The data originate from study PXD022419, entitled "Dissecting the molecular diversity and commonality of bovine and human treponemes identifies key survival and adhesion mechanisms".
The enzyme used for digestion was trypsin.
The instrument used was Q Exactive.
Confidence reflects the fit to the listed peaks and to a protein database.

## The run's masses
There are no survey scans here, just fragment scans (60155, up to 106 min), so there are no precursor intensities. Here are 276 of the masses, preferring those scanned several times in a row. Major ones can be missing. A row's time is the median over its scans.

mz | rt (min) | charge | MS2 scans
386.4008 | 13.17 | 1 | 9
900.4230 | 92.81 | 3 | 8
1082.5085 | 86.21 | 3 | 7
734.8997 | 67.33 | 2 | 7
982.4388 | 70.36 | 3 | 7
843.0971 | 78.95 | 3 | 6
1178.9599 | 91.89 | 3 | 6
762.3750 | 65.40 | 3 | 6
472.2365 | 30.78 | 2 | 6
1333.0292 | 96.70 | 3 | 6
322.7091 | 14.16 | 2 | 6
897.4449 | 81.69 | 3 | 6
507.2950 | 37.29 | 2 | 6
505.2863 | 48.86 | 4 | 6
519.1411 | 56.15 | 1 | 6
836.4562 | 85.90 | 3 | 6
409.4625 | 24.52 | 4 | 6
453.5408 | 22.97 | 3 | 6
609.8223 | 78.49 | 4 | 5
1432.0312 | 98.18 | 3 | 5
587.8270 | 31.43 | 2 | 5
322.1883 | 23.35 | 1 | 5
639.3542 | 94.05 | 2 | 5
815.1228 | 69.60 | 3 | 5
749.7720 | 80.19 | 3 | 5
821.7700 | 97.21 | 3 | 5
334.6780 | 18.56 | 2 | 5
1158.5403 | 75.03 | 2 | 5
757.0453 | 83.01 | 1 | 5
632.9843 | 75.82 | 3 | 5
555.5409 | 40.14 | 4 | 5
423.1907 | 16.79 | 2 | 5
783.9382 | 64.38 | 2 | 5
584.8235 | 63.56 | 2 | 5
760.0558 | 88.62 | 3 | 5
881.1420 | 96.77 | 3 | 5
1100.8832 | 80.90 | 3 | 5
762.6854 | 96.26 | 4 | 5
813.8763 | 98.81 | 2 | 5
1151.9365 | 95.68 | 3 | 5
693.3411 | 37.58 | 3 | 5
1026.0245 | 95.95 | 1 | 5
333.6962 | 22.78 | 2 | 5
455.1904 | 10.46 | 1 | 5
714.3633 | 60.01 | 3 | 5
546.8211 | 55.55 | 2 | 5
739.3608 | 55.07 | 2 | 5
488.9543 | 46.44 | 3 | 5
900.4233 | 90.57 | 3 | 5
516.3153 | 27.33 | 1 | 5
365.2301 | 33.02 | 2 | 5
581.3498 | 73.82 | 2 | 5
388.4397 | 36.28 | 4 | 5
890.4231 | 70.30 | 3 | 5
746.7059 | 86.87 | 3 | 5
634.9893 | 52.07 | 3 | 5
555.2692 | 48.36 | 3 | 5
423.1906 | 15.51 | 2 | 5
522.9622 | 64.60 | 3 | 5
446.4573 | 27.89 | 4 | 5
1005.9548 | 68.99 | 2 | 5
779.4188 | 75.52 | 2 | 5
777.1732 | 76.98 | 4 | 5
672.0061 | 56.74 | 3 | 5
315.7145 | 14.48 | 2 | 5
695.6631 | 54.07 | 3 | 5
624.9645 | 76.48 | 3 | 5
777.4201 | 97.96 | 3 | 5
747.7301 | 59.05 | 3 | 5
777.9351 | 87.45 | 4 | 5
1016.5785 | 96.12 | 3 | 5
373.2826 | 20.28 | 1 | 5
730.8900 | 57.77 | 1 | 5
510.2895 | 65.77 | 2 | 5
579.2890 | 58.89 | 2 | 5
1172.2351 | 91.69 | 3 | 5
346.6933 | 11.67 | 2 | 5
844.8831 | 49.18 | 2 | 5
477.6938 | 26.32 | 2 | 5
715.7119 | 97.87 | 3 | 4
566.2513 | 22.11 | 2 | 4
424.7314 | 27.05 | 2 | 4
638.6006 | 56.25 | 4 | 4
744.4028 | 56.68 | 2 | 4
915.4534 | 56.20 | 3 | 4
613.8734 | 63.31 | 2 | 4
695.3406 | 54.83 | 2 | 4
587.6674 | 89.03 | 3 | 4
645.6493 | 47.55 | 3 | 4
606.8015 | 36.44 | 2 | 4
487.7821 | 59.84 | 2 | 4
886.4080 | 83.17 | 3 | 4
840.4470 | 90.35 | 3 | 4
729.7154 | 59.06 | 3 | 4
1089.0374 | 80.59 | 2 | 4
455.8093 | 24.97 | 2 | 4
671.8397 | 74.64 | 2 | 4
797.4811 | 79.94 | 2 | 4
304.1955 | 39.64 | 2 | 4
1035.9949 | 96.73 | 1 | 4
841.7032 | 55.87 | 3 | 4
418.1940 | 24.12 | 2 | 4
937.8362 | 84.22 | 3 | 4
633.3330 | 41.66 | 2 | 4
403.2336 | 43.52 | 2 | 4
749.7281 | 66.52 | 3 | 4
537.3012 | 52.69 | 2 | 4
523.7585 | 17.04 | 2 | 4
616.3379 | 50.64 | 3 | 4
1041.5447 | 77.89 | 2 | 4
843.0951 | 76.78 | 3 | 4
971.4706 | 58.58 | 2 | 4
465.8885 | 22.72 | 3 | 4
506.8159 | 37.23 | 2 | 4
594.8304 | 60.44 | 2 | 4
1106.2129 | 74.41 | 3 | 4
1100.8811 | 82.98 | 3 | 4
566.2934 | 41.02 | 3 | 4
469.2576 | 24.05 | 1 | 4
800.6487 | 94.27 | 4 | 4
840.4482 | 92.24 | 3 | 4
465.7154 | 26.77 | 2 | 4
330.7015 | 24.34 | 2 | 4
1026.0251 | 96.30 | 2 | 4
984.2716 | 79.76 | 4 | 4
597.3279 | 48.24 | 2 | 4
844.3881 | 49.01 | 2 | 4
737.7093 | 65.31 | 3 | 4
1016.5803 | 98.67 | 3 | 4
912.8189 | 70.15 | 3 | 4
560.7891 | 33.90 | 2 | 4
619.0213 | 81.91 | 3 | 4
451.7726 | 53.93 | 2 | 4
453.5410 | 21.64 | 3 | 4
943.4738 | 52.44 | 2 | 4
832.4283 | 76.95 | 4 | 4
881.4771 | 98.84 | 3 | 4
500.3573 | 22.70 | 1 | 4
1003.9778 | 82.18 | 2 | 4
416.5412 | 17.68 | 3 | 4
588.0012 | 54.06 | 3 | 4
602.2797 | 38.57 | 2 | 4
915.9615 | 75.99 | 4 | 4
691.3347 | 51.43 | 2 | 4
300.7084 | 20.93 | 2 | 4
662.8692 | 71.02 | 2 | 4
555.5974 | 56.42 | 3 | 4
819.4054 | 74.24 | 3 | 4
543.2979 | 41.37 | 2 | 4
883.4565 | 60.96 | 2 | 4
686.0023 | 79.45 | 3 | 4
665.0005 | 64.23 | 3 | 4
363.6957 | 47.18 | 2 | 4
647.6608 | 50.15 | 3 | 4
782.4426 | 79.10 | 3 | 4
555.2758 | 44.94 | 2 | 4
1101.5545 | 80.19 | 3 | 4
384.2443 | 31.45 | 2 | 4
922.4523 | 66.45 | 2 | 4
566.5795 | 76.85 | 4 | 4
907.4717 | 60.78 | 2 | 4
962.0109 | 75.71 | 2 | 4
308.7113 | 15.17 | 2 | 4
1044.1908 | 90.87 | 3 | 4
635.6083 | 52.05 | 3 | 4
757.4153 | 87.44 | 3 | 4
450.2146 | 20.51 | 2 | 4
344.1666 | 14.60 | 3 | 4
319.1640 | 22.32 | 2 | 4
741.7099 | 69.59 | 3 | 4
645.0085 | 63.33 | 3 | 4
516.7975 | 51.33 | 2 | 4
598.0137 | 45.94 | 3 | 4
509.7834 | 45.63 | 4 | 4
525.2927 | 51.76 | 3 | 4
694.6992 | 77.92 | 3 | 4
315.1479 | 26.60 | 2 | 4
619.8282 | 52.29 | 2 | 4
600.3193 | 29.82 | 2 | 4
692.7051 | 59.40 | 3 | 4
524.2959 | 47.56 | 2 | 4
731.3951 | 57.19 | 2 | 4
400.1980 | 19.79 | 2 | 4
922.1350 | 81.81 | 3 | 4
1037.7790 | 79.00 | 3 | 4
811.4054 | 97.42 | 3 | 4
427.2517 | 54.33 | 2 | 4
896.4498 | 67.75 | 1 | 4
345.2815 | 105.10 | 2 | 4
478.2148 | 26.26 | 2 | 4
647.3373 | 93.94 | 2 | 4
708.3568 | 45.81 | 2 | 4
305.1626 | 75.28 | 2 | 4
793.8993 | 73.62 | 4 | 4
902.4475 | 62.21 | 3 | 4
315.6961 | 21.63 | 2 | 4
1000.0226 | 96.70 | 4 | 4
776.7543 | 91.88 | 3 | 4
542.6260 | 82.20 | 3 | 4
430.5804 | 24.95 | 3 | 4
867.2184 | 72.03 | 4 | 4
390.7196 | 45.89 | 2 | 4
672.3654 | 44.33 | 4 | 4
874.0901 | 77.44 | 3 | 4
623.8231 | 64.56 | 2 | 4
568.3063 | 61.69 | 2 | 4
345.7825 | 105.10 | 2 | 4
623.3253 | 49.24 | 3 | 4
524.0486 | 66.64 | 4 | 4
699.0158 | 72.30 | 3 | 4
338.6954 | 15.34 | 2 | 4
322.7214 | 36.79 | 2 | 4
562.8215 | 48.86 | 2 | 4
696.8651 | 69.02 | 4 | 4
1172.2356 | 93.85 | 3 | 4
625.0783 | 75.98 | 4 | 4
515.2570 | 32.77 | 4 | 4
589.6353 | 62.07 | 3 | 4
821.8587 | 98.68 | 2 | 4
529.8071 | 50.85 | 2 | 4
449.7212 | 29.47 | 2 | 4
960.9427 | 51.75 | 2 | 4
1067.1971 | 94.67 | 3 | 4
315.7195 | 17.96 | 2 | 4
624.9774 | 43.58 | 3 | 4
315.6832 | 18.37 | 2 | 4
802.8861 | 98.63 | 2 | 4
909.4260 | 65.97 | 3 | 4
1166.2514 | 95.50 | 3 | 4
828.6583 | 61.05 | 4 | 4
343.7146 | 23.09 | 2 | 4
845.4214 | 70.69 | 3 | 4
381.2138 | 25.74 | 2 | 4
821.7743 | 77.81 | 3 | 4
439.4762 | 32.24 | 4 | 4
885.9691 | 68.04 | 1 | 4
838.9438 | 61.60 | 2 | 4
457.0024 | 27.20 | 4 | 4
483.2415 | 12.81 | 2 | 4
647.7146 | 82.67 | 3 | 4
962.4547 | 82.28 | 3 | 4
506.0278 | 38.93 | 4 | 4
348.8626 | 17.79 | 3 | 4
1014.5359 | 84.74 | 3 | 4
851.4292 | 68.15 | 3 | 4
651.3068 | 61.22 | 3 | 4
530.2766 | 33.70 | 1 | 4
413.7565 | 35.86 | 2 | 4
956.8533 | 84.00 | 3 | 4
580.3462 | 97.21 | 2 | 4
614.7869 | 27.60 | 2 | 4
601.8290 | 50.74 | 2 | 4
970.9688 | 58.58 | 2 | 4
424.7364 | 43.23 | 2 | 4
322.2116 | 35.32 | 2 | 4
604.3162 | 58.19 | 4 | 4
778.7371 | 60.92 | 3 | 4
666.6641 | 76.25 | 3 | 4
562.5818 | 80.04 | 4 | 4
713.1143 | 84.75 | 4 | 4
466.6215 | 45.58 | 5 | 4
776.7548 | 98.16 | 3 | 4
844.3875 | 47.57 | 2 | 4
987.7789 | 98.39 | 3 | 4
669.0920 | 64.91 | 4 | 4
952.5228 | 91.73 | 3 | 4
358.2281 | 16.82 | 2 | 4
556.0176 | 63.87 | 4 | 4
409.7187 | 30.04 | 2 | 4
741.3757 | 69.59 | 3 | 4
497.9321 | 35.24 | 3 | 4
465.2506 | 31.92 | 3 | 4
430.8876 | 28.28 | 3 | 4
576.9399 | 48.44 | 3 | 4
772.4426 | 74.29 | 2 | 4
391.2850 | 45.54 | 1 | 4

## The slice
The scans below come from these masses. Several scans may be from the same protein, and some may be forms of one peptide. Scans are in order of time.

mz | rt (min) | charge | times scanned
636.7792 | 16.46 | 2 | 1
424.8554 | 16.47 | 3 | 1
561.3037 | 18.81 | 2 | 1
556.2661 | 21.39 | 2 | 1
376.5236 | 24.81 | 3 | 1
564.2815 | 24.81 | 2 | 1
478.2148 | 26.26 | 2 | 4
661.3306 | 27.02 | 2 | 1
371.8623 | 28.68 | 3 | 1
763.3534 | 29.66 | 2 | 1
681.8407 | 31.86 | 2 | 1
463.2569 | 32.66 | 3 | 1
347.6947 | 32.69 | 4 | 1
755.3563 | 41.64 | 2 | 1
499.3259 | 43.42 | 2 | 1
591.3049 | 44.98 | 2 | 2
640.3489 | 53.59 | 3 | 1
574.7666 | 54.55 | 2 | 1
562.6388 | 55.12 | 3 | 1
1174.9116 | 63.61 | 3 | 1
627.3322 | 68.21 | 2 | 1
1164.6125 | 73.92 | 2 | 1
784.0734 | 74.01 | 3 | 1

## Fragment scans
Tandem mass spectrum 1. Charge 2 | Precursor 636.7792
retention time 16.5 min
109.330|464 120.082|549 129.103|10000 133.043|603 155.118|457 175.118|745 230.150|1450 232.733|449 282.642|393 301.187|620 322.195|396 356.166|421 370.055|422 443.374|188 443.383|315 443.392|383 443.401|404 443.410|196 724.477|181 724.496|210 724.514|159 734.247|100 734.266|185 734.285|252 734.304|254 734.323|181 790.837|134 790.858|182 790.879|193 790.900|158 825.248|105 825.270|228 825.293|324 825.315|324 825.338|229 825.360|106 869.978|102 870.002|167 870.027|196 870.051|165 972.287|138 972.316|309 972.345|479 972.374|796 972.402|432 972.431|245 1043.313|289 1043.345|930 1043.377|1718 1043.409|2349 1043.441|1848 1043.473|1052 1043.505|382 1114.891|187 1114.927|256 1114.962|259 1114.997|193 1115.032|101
Annotated peaks: 120.082 is F immonium, 133.043 is C(cam) immonium, 175.118 is y1, 230.150 is b2, 301.187 is b3, 825.293 is y6, 972.374 is y7, 1043.409 is y8
Candidate: TKAFC(+57.02)SC(+57.02)ENR
Assignment confidence: 90%
Other possibilities: none

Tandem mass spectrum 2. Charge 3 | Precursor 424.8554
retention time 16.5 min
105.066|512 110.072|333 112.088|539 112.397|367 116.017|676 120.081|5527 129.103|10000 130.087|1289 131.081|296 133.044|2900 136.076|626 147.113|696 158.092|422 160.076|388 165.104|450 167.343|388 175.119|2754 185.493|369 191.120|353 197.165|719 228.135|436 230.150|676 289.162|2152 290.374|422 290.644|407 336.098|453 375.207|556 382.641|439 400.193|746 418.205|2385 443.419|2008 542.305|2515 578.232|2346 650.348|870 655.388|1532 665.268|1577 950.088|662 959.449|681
Annotated peaks: 112.088 is R-NH3 immonium, 120.081 is F immonium, 133.044 is C(cam) immonium, 158.092 is y1-NH3, 175.119 is y1, 230.150 is b2, 289.162 is y2, 400.193 is y3-H2O, 418.205 is y3, 578.232 is y4, 665.268 is y5
Candidate: TKAFC(+57.02)SC(+57.02)ENR
Assignment confidence: 98%
Other possibilities: none

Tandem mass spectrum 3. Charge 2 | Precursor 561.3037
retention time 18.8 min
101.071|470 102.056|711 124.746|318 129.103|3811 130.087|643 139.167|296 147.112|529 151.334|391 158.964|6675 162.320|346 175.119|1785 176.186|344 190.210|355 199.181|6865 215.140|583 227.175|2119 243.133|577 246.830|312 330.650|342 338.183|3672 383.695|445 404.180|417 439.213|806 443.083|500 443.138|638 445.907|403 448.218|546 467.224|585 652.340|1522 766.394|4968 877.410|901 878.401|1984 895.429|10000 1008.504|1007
Annotated peaks: 102.056 is E immonium, 175.119 is y1, 199.181 is a2, 215.140 is int IE-CO, 227.175 is b2, 243.133 is int IE, 338.183 is y2, 383.695 is y6^2, 439.213 is y7-H2O^2, 448.218 is y7^2, 467.224 is y3, 652.340 is y5, 766.394 is y6, 877.410 is y7-H2O, 878.401 is y7-NH3, 895.429 is y7, 1008.504 is y8
Candidate: IIENGKEYR
Assignment confidence: 99%
Other possibilities: none

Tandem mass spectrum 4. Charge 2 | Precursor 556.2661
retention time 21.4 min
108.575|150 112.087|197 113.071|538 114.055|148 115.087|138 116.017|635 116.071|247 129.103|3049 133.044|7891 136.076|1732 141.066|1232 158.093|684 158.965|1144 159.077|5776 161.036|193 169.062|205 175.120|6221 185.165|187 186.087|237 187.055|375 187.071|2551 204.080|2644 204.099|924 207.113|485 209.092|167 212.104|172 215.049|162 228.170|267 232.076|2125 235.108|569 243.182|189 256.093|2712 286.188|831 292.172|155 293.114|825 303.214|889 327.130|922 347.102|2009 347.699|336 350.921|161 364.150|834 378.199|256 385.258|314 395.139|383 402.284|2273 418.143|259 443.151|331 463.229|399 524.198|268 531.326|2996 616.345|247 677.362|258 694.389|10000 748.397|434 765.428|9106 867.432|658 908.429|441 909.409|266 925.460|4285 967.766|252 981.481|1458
Annotated peaks: 112.087 is R-NH3 immonium, 133.044 is C(cam) immonium, 136.076 is Y immonium, 158.093 is y1-NH3, 159.077 is a2, 169.062 is b2-H2O, 175.120 is y1, 187.071 is b2, 204.080 is int AC(+57.02)-CO, 207.113 is int AY-CO, 228.170 is int VK, 232.076 is int AC(+57.02), 235.108 is int AY, 286.188 is y2-NH3, 293.114 is int YE, 303.214 is y2, 347.102 is b3, 347.699 is y5^2, 364.150 is int AYE, 385.258 is y3-NH3, 395.139 is int C(+57.02)AY, 402.284 is y3, 418.143 is b4, 463.229 is y7^2, 531.326 is y4, 677.362 is y5-NH3, 694.389 is y5, 748.397 is y6-NH3, 765.428 is y6, 908.429 is y7-NH3, 925.460 is y7
Candidate: DAC(+57.02)AYEVKR
Assignment confidence: 99%
Other possibilities: none

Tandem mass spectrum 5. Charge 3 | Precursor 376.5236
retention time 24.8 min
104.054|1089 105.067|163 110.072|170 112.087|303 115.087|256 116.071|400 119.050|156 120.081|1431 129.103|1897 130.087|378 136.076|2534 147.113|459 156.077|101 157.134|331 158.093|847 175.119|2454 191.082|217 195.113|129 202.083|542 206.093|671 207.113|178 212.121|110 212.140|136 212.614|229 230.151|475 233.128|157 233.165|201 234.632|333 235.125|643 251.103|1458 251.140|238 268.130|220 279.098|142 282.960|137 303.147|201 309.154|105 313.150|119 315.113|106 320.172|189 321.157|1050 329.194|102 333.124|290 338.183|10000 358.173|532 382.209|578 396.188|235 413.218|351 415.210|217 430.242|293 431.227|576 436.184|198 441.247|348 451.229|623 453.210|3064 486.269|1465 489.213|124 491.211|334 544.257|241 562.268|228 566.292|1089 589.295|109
Annotated peaks: 104.054 is M immonium, 112.087 is R-NH3 immonium, 136.076 is Y immonium, 158.093 is y1-NH3, 175.119 is y1, 202.083 is int NS, 207.113 is b4-H2O^2, 212.140 is b2-H2O, 230.151 is b2, 251.103 is int DY-CO, 279.098 is int DY, 315.113 is int NSM-H2O, 320.172 is y2-H2O, 321.157 is y2-NH3, 333.124 is int NSM, 338.183 is y2, 413.218 is b4-H2O, 431.227 is b4, 436.184 is y3-NH3, 453.210 is y3, 544.257 is b5-H2O, 562.268 is b5, 566.292 is y4
Candidate: TKNSMIDYR
Assignment confidence: 99%
Other possibilities: none

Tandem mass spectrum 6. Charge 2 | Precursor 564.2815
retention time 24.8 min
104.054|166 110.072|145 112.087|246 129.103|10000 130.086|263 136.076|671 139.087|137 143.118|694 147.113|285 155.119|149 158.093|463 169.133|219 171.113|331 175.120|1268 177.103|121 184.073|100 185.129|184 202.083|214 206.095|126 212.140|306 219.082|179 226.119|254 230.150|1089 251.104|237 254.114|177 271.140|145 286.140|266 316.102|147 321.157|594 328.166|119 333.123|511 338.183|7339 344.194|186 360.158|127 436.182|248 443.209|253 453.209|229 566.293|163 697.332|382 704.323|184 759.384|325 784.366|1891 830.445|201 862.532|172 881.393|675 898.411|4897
Same neutral mass as scan 5, at another charge and at about the same time. Shared peaks include scan 5's b2, y1, y2, y3 and y4.
Annotated peaks: 104.054 is M immonium, 112.087 is R-NH3 immonium, 136.076 is Y immonium, 158.093 is y1-NH3, 175.120 is y1, 184.073 is int NS-H2O, 202.083 is int NS, 212.140 is b2-H2O, 219.082 is int SM, 230.150 is b2, 321.157 is y2-NH3, 333.123 is int NSM, 338.183 is y2, 344.194 is b3, 360.158 is int MID, 436.182 is y3-NH3, 453.209 is y3, 566.293 is y4, 697.332 is y5, 784.366 is y6, 898.411 is y7
Candidate: TKNSMIDYR
Assignment confidence: 99%
Other possibilities: none

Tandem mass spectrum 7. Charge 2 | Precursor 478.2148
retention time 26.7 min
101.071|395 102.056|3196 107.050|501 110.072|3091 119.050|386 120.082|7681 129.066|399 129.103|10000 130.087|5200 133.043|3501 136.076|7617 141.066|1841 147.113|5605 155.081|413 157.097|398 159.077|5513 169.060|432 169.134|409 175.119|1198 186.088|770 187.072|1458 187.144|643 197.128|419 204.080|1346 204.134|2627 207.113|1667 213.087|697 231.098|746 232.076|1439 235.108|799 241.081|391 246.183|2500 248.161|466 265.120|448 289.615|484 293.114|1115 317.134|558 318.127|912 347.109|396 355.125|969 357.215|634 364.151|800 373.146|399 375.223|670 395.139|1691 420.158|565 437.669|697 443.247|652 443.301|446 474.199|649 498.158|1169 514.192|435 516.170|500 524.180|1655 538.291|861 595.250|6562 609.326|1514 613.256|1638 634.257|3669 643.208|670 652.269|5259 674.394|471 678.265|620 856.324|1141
Compared with scan 4, this peptide measures about 156.10 Da lighter. Shared peaks include scan 4's b2. Shifted by that mass: scan 4's y2 to 147.113 (y1 here), y3 to 246.183 (y2 here), y4 to 375.223 (y3 here), y5 to 538.291 (y4 here), y6 to 609.326 (y5 here).
Annotated peaks: 102.056 is E immonium, 129.103 is y1-H2O, 130.087 is y1-NH3, 133.043 is C(cam) immonium, 136.076 is Y immonium, 147.113 is y1, 159.077 is a2, 169.060 is b2-H2O, 187.072 is b2, 246.183 is y2, 357.215 is y3-H2O, 364.151 is int AYE, 375.223 is y3, 395.139 is int C(+57.02)AY, 524.180 is int C(+57.02)AYE, 538.291 is y4, 609.326 is y5
Candidate: DAC(+57.02)AYEVK
Assignment confidence: 99%
Other possibilities: none

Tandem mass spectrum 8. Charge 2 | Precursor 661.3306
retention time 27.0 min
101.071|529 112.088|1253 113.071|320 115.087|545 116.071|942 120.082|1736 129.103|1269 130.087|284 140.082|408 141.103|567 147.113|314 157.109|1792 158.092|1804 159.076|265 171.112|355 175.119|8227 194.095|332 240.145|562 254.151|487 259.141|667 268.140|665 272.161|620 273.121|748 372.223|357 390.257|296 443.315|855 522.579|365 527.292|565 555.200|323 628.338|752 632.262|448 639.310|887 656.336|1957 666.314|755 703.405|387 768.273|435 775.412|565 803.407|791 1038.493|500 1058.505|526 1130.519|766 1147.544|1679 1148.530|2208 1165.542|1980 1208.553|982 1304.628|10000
Annotated peaks: 101.071 is Q immonium, 112.088 is R-NH3 immonium, 120.082 is F immonium, 157.109 is y1-H2O, 158.092 is y1-NH3, 175.119 is y1, 268.140 is b2-NH3, 273.121 is y2-NH3, 527.292 is b4, 628.338 is a5, 639.310 is b5-NH3, 656.336 is b5, 666.314 is y5, 775.412 is a6, 803.407 is b6, 1130.519 is b9-NH3, 1147.544 is b9, 1148.530 is y9-NH3, 1165.542 is y9
Candidate: RQLEEFQTDR
Assignment confidence: 99%
Other possibilities: none

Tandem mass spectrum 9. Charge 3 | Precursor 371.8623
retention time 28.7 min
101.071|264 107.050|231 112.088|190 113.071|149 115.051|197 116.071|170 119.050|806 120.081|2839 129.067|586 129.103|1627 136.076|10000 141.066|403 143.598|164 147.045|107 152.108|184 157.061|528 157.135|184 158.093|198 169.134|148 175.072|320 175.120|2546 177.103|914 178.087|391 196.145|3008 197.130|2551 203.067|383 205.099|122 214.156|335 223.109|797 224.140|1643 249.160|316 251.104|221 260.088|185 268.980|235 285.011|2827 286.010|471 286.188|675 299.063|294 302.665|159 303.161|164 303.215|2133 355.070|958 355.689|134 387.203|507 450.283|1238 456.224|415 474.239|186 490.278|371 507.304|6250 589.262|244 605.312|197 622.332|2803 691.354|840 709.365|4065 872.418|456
Annotated peaks: 101.071 is a1, 112.088 is R-NH3 immonium, 120.081 is F immonium, 136.076 is Y immonium, 143.598 is y2-NH3^2, 158.093 is y1-NH3, 175.072 is int SD-CO, 175.120 is y1, 177.103 is int GF-CO, 203.067 is int SD, 205.099 is int GF, 214.156 is a2, 223.109 is int YS-CO, 224.140 is b2-H2O, 251.104 is int YS, 260.088 is int SDG, 286.188 is y2-NH3, 302.665 is y5-H2O^2, 303.215 is y2, 387.203 is b3-H2O, 450.283 is y3, 474.239 is b4-H2O, 490.278 is y4-NH3, 507.304 is y4, 589.262 is b5-H2O, 605.312 is y5-NH3, 622.332 is y5, 691.354 is y6-H2O, 709.365 is y6
Candidate: QLYSDGFKR
Assignment confidence: 99%
Other possibilities: none

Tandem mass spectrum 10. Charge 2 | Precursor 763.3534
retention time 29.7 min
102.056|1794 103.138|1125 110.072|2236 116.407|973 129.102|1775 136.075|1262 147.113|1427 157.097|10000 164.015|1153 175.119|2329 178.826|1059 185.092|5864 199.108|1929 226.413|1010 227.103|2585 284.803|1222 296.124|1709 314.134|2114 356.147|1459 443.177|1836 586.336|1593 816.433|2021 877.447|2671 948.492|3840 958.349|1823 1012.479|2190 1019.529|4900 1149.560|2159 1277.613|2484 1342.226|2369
Annotated peaks: 102.056 is E immonium, 136.075 is Y immonium, 157.097 is a2, 175.119 is y1, 185.092 is b2, 296.124 is b3-H2O, 314.134 is b3, 356.147 is int PEE, 443.177 is b4, 877.447 is y7-CH4SO, 948.492 is y8-CH4SO, 1012.479 is y8, 1019.529 is y9-CH4SO, 1277.613 is y11-CH4SO
Candidate: SPEEAAQYM(+15.99)QTVR
Assignment confidence: 90%
Other possibilities: none

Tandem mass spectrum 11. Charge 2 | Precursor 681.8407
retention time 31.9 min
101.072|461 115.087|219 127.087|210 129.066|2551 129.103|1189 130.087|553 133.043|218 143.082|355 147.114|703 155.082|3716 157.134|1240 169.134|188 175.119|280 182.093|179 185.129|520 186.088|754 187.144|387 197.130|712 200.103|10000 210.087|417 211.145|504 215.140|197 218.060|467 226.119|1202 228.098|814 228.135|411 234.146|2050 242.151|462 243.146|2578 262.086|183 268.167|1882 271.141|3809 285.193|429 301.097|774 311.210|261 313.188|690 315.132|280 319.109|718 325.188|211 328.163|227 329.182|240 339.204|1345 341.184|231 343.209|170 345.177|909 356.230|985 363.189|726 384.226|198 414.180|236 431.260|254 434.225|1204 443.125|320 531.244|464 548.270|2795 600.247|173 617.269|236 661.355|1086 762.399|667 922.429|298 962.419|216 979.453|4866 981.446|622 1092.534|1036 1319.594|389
Annotated peaks: 101.072 is a2, 115.087 is int AA-CO, 129.066 is b2, 129.103 is y1-H2O, 130.087 is y1-NH3, 133.043 is C(cam) immonium, 143.082 is int AA, 147.114 is y1, 157.134 is int AL-CO, 182.093 is b3-H2O, 185.129 is int AL, 186.088 is int NA, 187.144 is int TI-CO, 197.130 is int TI-H2O, 200.103 is b3, 215.140 is int TI, 218.060 is int GC(+57.02), 228.135 is int IN, 234.146 is y2, 242.151 is int ALG, 243.146 is a4, 262.086 is int C(+57.02)T, 271.141 is b4, 301.097 is int GC(+57.02)T-H2O, 313.188 is int GAAL, 315.132 is int NAE, 319.109 is int GC(+57.02)T, 329.182 is int TIN, 345.177 is y3-H2O, 356.230 is a5, 363.189 is y3, 384.226 is b5, 434.225 is y4, 531.244 is y5-NH3, 548.270 is y5, 661.355 is y6, 762.399 is y7, 922.429 is y8, 962.419 is y9-NH3, 979.453 is y9, 1092.534 is y10
Candidate: AGAALGC(+57.02)TINAESK
Assignment confidence: 99%
Other possibilities: none

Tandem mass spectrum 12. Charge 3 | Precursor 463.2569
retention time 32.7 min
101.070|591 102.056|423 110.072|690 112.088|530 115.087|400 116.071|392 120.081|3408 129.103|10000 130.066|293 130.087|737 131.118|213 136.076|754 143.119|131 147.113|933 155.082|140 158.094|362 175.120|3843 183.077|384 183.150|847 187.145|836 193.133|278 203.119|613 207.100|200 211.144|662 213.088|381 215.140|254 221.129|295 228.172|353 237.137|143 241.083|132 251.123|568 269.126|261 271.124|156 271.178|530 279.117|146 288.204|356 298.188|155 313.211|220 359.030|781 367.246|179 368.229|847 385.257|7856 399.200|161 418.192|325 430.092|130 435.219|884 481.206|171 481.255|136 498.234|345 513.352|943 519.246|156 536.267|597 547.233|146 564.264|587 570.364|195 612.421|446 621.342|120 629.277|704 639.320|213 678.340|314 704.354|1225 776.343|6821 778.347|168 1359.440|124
Annotated peaks: 102.056 is E immonium, 112.088 is R-NH3 immonium, 120.081 is F immonium, 158.094 is y1-NH3, 175.120 is y1, 183.150 is int PL-CO, 193.133 is y3^2, 211.144 is int PL, 213.088 is int PD, 228.172 is int VK, 251.123 is a2, 271.178 is y2-NH3, 279.117 is b2, 288.204 is y2, 367.246 is y3-H2O, 368.229 is y3-NH3, 385.257 is y3, 418.192 is b3-NH3, 435.219 is b3, 498.234 is int REPD, 513.352 is y4, 536.267 is a4, 547.233 is b4-NH3, 564.264 is b4, 612.421 is y5, 776.343 is b6
Candidate: FMREPDVKPLR
Assignment confidence: 99%
Other possibilities: none

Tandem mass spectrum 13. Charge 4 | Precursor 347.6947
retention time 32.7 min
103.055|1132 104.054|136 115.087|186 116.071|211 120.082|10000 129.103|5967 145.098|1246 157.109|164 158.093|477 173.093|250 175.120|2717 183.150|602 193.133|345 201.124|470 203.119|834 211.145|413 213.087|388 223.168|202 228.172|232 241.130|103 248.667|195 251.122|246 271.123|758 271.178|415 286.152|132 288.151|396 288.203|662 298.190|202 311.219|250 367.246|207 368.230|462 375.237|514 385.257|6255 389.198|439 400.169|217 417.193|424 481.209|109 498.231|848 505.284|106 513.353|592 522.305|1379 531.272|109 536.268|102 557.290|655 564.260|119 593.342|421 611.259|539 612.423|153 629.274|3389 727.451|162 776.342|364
The same neutral mass as scan 12, in a different charge state and at about the same time. Shared peaks include scan 12's b4, b6, y1, y2, y3, y3^2, y4 and y5.
Annotated peaks: 104.054 is M immonium, 120.082 is F immonium, 157.109 is y1-H2O, 158.093 is y1-NH3, 175.120 is y1, 183.150 is int PL-CO, 193.133 is y3^2, 211.145 is int PL, 213.087 is int PD, 228.172 is int VK, 248.667 is y4-NH3^2, 251.122 is a2, 271.178 is y2-NH3, 286.152 is int RE, 288.151 is int MR, 288.203 is y2, 367.246 is y3-H2O, 368.230 is y3-NH3, 385.257 is y3, 417.193 is int MRE, 498.231 is int REPD, 513.353 is y4, 536.268 is a4, 564.260 is b4, 612.423 is y5, 727.451 is y6, 776.342 is b6
Candidate: FMREPDVKPLR
Assignment confidence: 99%
Other possibilities: none

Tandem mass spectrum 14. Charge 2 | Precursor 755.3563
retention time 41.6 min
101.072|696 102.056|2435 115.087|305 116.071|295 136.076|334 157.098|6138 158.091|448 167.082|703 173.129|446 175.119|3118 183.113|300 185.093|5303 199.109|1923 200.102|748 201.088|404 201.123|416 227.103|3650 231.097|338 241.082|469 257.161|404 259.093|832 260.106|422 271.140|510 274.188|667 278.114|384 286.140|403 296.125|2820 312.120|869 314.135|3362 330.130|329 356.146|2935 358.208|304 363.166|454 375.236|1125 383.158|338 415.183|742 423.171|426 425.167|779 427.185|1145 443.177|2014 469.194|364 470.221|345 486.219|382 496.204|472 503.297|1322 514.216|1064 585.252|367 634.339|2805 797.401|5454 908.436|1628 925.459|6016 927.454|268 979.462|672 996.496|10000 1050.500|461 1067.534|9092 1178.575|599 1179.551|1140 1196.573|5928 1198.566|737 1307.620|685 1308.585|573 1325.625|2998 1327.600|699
Against scan 10, the neutral mass is about 15.99 Da lighter. The peaks in common include that scan's b2, b3, b4 and y1. Moved by the same mass: scan 10's y8 to 996.496.
Annotated peaks: 101.072 is Q immonium, 102.056 is E immonium, 136.076 is Y immonium, 157.098 is a2, 158.091 is y1-NH3, 167.082 is b2-H2O, 173.129 is int TV-CO, 175.119 is y1, 183.113 is int TV-H2O, 185.093 is b2, 199.109 is int PE-CO, 200.102 is int AQ, 201.088 is int EA, 201.123 is int TV, 227.103 is int PE, 231.097 is int EE-CO, 241.082 is int EE-H2O, 257.161 is y2-NH3, 259.093 is int EE, 260.106 is int MQ, 271.140 is int AAQ, 274.188 is y2, 286.140 is a3, 296.125 is b3-H2O, 312.120 is int EEA-H2O, 314.135 is b3, 330.130 is int EEA, 356.146 is int PEE, 358.208 is y3-NH3, 363.166 is int AQY, 375.236 is y3, 415.183 is a4, 423.171 is int QYM, 425.167 is b4-H2O, 427.185 is int PEEA, 443.177 is b4, 486.219 is a5, 496.204 is b5-H2O, 503.297 is y4, 514.216 is b5, 585.252 is b6, 634.339 is y5, 797.401 is y6, 908.436 is y7-NH3, 925.459 is y7, 979.462 is y8-NH3, 996.496 is y8, 1050.500 is y9-NH3, 1067.534 is y9, 1178.575 is y10-H2O, 1179.551 is y10-NH3, 1196.573 is y10, 1307.620 is y11-H2O, 1308.585 is y11-NH3, 1325.625 is y11
Candidate: SPEEAAQYMQTVR
Assignment confidence: 99%
Other possibilities: none

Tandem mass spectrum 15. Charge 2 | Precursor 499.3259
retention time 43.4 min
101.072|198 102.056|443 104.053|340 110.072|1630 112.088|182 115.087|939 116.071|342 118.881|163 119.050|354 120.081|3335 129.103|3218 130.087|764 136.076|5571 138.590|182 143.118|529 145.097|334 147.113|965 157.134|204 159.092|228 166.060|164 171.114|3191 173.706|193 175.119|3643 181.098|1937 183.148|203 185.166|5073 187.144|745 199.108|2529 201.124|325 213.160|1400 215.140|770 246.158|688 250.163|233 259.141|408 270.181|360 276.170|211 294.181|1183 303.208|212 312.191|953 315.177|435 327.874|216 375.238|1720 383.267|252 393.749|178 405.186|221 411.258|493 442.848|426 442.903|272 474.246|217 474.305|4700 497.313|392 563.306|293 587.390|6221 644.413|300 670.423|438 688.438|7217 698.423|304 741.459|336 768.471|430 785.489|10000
Annotated peaks: 112.088 is R-NH3 immonium, 171.114 is int PT-CO, 175.119 is y1, 181.098 is int PT-H2O, 185.166 is a2, 187.144 is int TI-CO, 199.108 is int PT, 201.124 is int VT, 213.160 is b2, 215.140 is int TI, 259.141 is y2-NH3, 276.170 is y2, 294.181 is int PTI-H2O, 312.191 is int PTI, 375.238 is y3, 383.267 is a4, 411.258 is b4, 474.305 is y4, 587.390 is y5, 670.423 is y6-H2O, 688.438 is y6, 768.471 is y7-NH3, 785.489 is y7
Candidate: IVPTIVVTR
Assignment confidence: 99%
Other possibilities: none

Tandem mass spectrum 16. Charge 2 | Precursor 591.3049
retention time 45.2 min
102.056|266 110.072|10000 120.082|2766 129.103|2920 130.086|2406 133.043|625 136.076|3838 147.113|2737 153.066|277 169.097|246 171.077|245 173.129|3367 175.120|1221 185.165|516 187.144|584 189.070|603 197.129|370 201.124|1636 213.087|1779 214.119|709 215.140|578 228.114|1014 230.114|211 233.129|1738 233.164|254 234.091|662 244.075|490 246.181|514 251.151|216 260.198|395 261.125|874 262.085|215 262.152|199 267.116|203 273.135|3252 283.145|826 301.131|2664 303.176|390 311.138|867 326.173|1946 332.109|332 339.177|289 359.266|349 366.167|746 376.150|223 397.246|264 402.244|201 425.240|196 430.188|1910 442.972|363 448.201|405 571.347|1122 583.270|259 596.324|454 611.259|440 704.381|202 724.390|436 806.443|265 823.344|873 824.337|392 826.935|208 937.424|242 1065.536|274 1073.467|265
Annotated peaks: 110.072 is H immonium, 120.082 is F immonium, 129.103 is y1-H2O, 130.086 is y1-NH3, 136.076 is Y immonium, 147.113 is y1, 213.087 is int PD, 233.129 is int YP-CO, 246.181 is y2, 261.125 is int YP, 273.135 is a2, 283.145 is int YF-CO, 301.131 is b2, 311.138 is int YF, 326.173 is int PDL, 359.266 is y3, 376.150 is int YPD, 425.240 is int PDLV, 430.188 is b3-H2O, 448.201 is b3, 571.347 is y5, 583.270 is a4, 611.259 is b4, 823.344 is b6
Candidate: HYFYPDLVK
Assignment confidence: 99%
Other possibilities: none

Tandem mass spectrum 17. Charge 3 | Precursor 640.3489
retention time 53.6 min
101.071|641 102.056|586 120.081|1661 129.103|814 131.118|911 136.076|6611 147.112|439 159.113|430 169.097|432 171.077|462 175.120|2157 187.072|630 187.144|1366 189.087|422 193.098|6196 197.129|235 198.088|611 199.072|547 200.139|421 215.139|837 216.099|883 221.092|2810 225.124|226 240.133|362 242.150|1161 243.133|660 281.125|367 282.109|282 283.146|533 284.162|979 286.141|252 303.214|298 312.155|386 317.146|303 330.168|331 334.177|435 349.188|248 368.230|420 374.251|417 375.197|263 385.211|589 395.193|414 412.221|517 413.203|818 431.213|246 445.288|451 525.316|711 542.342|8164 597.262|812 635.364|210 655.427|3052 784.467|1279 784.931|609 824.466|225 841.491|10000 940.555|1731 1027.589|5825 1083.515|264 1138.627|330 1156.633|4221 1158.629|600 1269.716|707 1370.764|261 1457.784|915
Annotated peaks: 101.071 is Q immonium, 102.056 is E immonium, 136.076 is Y immonium, 169.097 is int PA, 171.077 is int ST-H2O, 175.120 is y1, 187.072 is int GE, 187.144 is int TI-CO, 189.087 is int ST, 193.098 is a2, 197.129 is int TI-H2O, 198.088 is int QS-H2O, 200.139 is int AK, 215.139 is int TI, 216.099 is int QS, 221.092 is b2, 225.124 is int IE-H2O, 240.133 is int PAA, 242.150 is int IQ, 243.133 is int IE, 286.141 is int VGE, 303.214 is y2, 312.155 is int IES-H2O, 317.146 is int QST, 330.168 is int IES, 334.177 is b3, 368.230 is int PAAK, 374.251 is y3, 431.213 is int STIE, 445.288 is y4, 525.316 is y5-NH3, 542.342 is y5, 635.364 is y12^2, 655.427 is y6, 784.467 is y7, 824.466 is y8-NH3, 841.491 is y8, 940.555 is y9, 1027.589 is y10, 1138.627 is y11-H2O, 1156.633 is y11, 1269.716 is y12, 1370.764 is y13, 1457.784 is y14
Candidate: GYIQSTIESVGELPAAKR
Assignment confidence: 99%
Other possibilities: none

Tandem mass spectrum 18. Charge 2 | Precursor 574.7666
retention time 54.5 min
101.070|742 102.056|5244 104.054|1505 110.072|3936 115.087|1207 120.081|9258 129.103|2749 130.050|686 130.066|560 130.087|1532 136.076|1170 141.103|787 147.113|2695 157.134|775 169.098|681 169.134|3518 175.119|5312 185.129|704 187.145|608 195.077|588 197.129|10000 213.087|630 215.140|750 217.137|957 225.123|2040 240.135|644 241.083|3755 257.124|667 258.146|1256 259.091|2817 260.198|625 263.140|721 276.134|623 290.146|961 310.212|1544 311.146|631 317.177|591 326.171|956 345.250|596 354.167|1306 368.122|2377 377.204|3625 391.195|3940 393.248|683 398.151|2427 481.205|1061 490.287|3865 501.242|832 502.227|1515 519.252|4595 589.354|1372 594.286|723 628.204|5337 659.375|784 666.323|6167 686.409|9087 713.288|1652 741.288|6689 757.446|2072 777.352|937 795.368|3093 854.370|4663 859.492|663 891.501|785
Against scan 8, this peptide measures about 173.13 Da lighter. The peaks in common include that scan's y1 and y5. Moved by the same mass: scan 8's b4 to 354.167 (b3 here).
Annotated peaks: 101.070 is Q immonium, 102.056 is E immonium, 120.081 is F immonium, 175.119 is y1, 197.129 is a2, 225.123 is b2, 290.146 is y2, 326.171 is a3, 354.167 is b3, 391.195 is y3, 501.242 is y4-H2O, 502.227 is y4-NH3, 519.252 is y4, 666.323 is y5, 777.352 is y6-H2O, 795.368 is y6
Candidate: (-17.03)-QLEEFQTDR
Assignment confidence: 99%
Other possibilities: none

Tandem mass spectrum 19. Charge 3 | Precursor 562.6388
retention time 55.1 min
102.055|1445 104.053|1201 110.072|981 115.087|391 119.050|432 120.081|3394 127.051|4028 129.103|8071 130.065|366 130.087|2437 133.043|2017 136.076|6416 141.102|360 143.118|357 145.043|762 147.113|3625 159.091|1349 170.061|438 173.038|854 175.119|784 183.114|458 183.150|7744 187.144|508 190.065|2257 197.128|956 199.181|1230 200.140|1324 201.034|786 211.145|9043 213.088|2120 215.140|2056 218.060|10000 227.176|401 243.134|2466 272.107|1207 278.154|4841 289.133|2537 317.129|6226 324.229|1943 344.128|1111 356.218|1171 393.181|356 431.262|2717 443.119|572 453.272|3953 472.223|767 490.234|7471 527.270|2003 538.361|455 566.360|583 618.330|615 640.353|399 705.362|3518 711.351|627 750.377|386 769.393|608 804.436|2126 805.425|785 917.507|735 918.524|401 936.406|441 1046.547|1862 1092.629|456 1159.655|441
Annotated peaks: 102.055 is E immonium, 104.053 is M immonium, 129.103 is y1-H2O, 130.087 is y1-NH3, 133.043 is a1, 147.113 is y1, 183.150 is int PL-CO, 190.065 is a2, 197.128 is int VP, 199.181 is int LI-CO, 211.145 is int PL, 213.088 is int PD, 215.140 is int IE-CO, 218.060 is b2, 227.176 is int LI, 243.134 is int IE, 278.154 is y2, 289.133 is a3, 317.129 is b3, 324.229 is int PLI, 344.128 is int PDM, 356.218 is int LIE, 393.181 is y3, 453.272 is int PLIE, 472.223 is y4-H2O, 490.234 is y4, 527.270 is b5, 566.360 is int PLIEI, 618.330 is y5, 640.353 is b6, 705.362 is y6, 769.393 is b7, 804.436 is y7, 917.507 is y8
Candidate: C(+57.02)GVPLIEIVSKPDMK
Assignment confidence: 99%
Other possibilities: none

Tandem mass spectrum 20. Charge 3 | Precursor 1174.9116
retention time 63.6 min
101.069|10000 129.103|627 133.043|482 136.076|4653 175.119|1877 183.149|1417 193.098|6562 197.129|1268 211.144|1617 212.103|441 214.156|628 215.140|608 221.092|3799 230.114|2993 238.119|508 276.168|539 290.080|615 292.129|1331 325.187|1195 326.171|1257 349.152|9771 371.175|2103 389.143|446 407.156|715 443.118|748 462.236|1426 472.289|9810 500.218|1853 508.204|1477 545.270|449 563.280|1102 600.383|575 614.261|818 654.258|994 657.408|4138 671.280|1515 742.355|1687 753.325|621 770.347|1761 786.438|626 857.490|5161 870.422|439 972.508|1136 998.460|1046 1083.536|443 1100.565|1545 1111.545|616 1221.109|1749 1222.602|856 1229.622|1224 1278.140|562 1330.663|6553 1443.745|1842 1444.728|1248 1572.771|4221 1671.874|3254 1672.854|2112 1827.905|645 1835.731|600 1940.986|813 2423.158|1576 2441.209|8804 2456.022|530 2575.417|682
Annotated peaks: 133.043 is C(cam) immonium, 136.076 is Y immonium, 175.119 is y1, 183.149 is int IP-CO, 193.098 is a2, 197.129 is int PV, 211.144 is int IP, 212.103 is int TQ-H2O, 215.140 is int IT, 221.092 is b2, 230.114 is int TQ, 276.168 is y2, 290.080 is int C(+57.02)E, 292.129 is int YQ, 326.171 is int DIP, 349.152 is b3, 371.175 is int PLC(+57.02), 407.156 is int QYD, 462.236 is b4, 472.289 is y4, 500.218 is int PLC(+57.02)E, 508.204 is int TQYD, 545.270 is b5-H2O, 563.280 is b5, 600.383 is y5, 614.261 is int PLC(+57.02)EN, 657.408 is y6, 671.280 is int PLC(+57.02)ENG, 786.438 is y7, 857.490 is y8, 972.508 is y9, 1083.536 is y10-NH3, 1100.565 is y10, 1221.109 is y22^2, 1229.622 is y11, 1330.663 is y12, 1443.745 is y13, 1572.771 is y14, 1671.874 is y15, 2423.158 is b21, 2441.209 is y22
Candidate: GYQITQYDIPLC(+57.02)ENGVVEITEQDAEGKPVTR
Assignment confidence: 99%
Other possibilities: none

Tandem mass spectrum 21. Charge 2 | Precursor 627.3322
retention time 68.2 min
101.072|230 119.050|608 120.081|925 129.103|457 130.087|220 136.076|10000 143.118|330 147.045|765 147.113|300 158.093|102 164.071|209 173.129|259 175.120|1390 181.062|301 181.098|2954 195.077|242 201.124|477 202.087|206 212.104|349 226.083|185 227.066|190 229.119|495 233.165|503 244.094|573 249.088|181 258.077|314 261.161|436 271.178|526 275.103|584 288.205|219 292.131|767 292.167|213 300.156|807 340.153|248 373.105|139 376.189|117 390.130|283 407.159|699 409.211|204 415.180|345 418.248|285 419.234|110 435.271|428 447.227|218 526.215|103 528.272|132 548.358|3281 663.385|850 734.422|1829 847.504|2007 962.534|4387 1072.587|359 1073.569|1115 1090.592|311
Annotated peaks: 101.072 is Q immonium, 120.081 is F immonium, 136.076 is Y immonium, 158.093 is y1-NH3, 175.120 is y1, 201.124 is int DL-CO, 229.119 is int DL, 233.165 is int LF-CO, 244.094 is int QD, 261.161 is int LF, 271.178 is y2-NH3, 275.103 is b2-NH3, 288.205 is y2, 292.131 is b2, 300.156 is int DLA, 376.189 is int DLF, 390.130 is b3-NH3, 407.159 is b3, 418.248 is y3-NH3, 435.271 is y3, 447.227 is int ADLF, 548.358 is y4, 663.385 is y5, 734.422 is y6, 847.504 is y7, 962.534 is y8, 1072.587 is y9-H2O, 1073.569 is y9-NH3, 1090.592 is y9
Candidate: YQDLADLFIR
Assignment confidence: 99%
Other possibilities: none

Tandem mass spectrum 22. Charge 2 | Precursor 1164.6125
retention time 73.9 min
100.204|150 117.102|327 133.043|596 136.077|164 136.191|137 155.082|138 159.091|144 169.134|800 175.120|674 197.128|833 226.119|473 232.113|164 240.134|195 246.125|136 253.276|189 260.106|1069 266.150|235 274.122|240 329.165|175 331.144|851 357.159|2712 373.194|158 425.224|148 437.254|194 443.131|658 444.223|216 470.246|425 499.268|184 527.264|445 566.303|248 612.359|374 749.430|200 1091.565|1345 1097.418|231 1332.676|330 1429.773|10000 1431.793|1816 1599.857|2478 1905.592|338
Annotated peaks: 133.043 is C(cam) immonium, 136.077 is Y immonium, 155.082 is int PG, 169.134 is int PV-CO, 175.120 is y1, 197.128 is int PV, 226.119 is int PGA, 232.113 is a2, 246.125 is int C(+57.02)L-CO, 260.106 is b2, 274.122 is int C(+57.02)L, 329.165 is a3, 331.144 is int C(+57.02)LG, 357.159 is b3, 373.194 is int VC(+57.02)L, 437.254 is y3, 470.246 is int PVC(+57.02)L, 527.264 is int PVC(+57.02)LG, 566.303 is y4, 1091.565 is y9, 1429.773 is y13, 1599.857 is y15
Candidate: VC(+57.02)PVC(+57.02)LGLPGALPVISEEYVR
Assignment confidence: 90%
Other possibilities: none

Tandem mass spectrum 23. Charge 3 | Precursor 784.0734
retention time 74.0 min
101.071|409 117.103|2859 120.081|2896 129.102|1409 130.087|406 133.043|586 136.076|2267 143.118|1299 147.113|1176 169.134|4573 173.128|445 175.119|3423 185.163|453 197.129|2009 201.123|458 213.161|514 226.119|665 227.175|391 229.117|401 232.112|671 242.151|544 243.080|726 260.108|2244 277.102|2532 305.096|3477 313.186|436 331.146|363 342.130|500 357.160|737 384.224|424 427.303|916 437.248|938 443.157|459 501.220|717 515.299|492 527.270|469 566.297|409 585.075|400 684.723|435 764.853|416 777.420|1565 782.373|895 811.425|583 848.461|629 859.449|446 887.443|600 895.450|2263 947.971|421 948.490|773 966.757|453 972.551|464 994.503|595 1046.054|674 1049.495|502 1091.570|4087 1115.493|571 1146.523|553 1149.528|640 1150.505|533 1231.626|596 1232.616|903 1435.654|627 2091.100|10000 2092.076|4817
Annotated peaks: no assignments
Candidate: none found

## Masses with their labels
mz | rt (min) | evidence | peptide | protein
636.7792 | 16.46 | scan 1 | TKAFC(+57.02)SC(+57.02)ENR | gatB
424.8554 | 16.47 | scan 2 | TKAFC(+57.02)SC(+57.02)ENR | gatB
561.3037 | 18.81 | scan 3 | IIENGKEYR | gatB
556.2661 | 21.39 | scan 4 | DAC(+57.02)AYEVKR | gatB
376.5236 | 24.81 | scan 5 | TKNSMIDYR | gatB
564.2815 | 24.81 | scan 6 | TKNSMIDYR | gatB
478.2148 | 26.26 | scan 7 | DAC(+57.02)AYEVK | gatB
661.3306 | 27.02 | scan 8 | RQLEEFQTDR | gatB
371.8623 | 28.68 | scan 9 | QLYSDGFKR | gatB
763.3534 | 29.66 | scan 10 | SPEEAAQYM(+15.99)QTVR | gatB
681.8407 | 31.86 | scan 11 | AGAALGC(+57.02)TINAESK | gatB
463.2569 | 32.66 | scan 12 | FMREPDVKPLR | gatB
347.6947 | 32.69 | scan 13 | FMREPDVKPLR | gatB
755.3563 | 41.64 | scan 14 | SPEEAAQYMQTVR | gatB
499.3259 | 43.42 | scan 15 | IVPTIVVTR | LacI family transcriptional regulator (A0A0B7GY34)
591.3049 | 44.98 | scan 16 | HYFYPDLVK | gatB
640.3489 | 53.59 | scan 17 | GYIQSTIESVGELPAAKR | gatB
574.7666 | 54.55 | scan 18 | (-17.03)-QLEEFQTDR | gatB
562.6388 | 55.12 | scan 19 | C(+57.02)GVPLIEIVSKPDMK | gatB
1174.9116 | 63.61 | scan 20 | GYQITQYDIPLC(+57.02)ENGVVEITEQDAEGKPVTR | gatB
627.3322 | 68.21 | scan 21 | YQDLADLFIR | Tetratricopeptide repeat protein (A0A0B7GT20)
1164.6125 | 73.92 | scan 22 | VC(+57.02)PVC(+57.02)LGLPGALPVISEEYVR | gatB
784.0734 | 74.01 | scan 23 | unlabelled | -

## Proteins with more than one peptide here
- Scans 1, 2, 3, 4, 5, 6, 7, 8, 9, 10, 11, 12, 13, 14, 16, 17, 18, 19, 20 and 22: 16 peptides of Aspartyl/glutamyl-tRNA(Asn/Gln) amidotransferase subunit B (gatB, A0A0B7GYJ2, Treponema phagedenis). These scans cover residues 26-35, 44-64, 69-82, 87-126, 157-184, 212-220, 237-263, 279-298 and 302-319 of its 494 residues.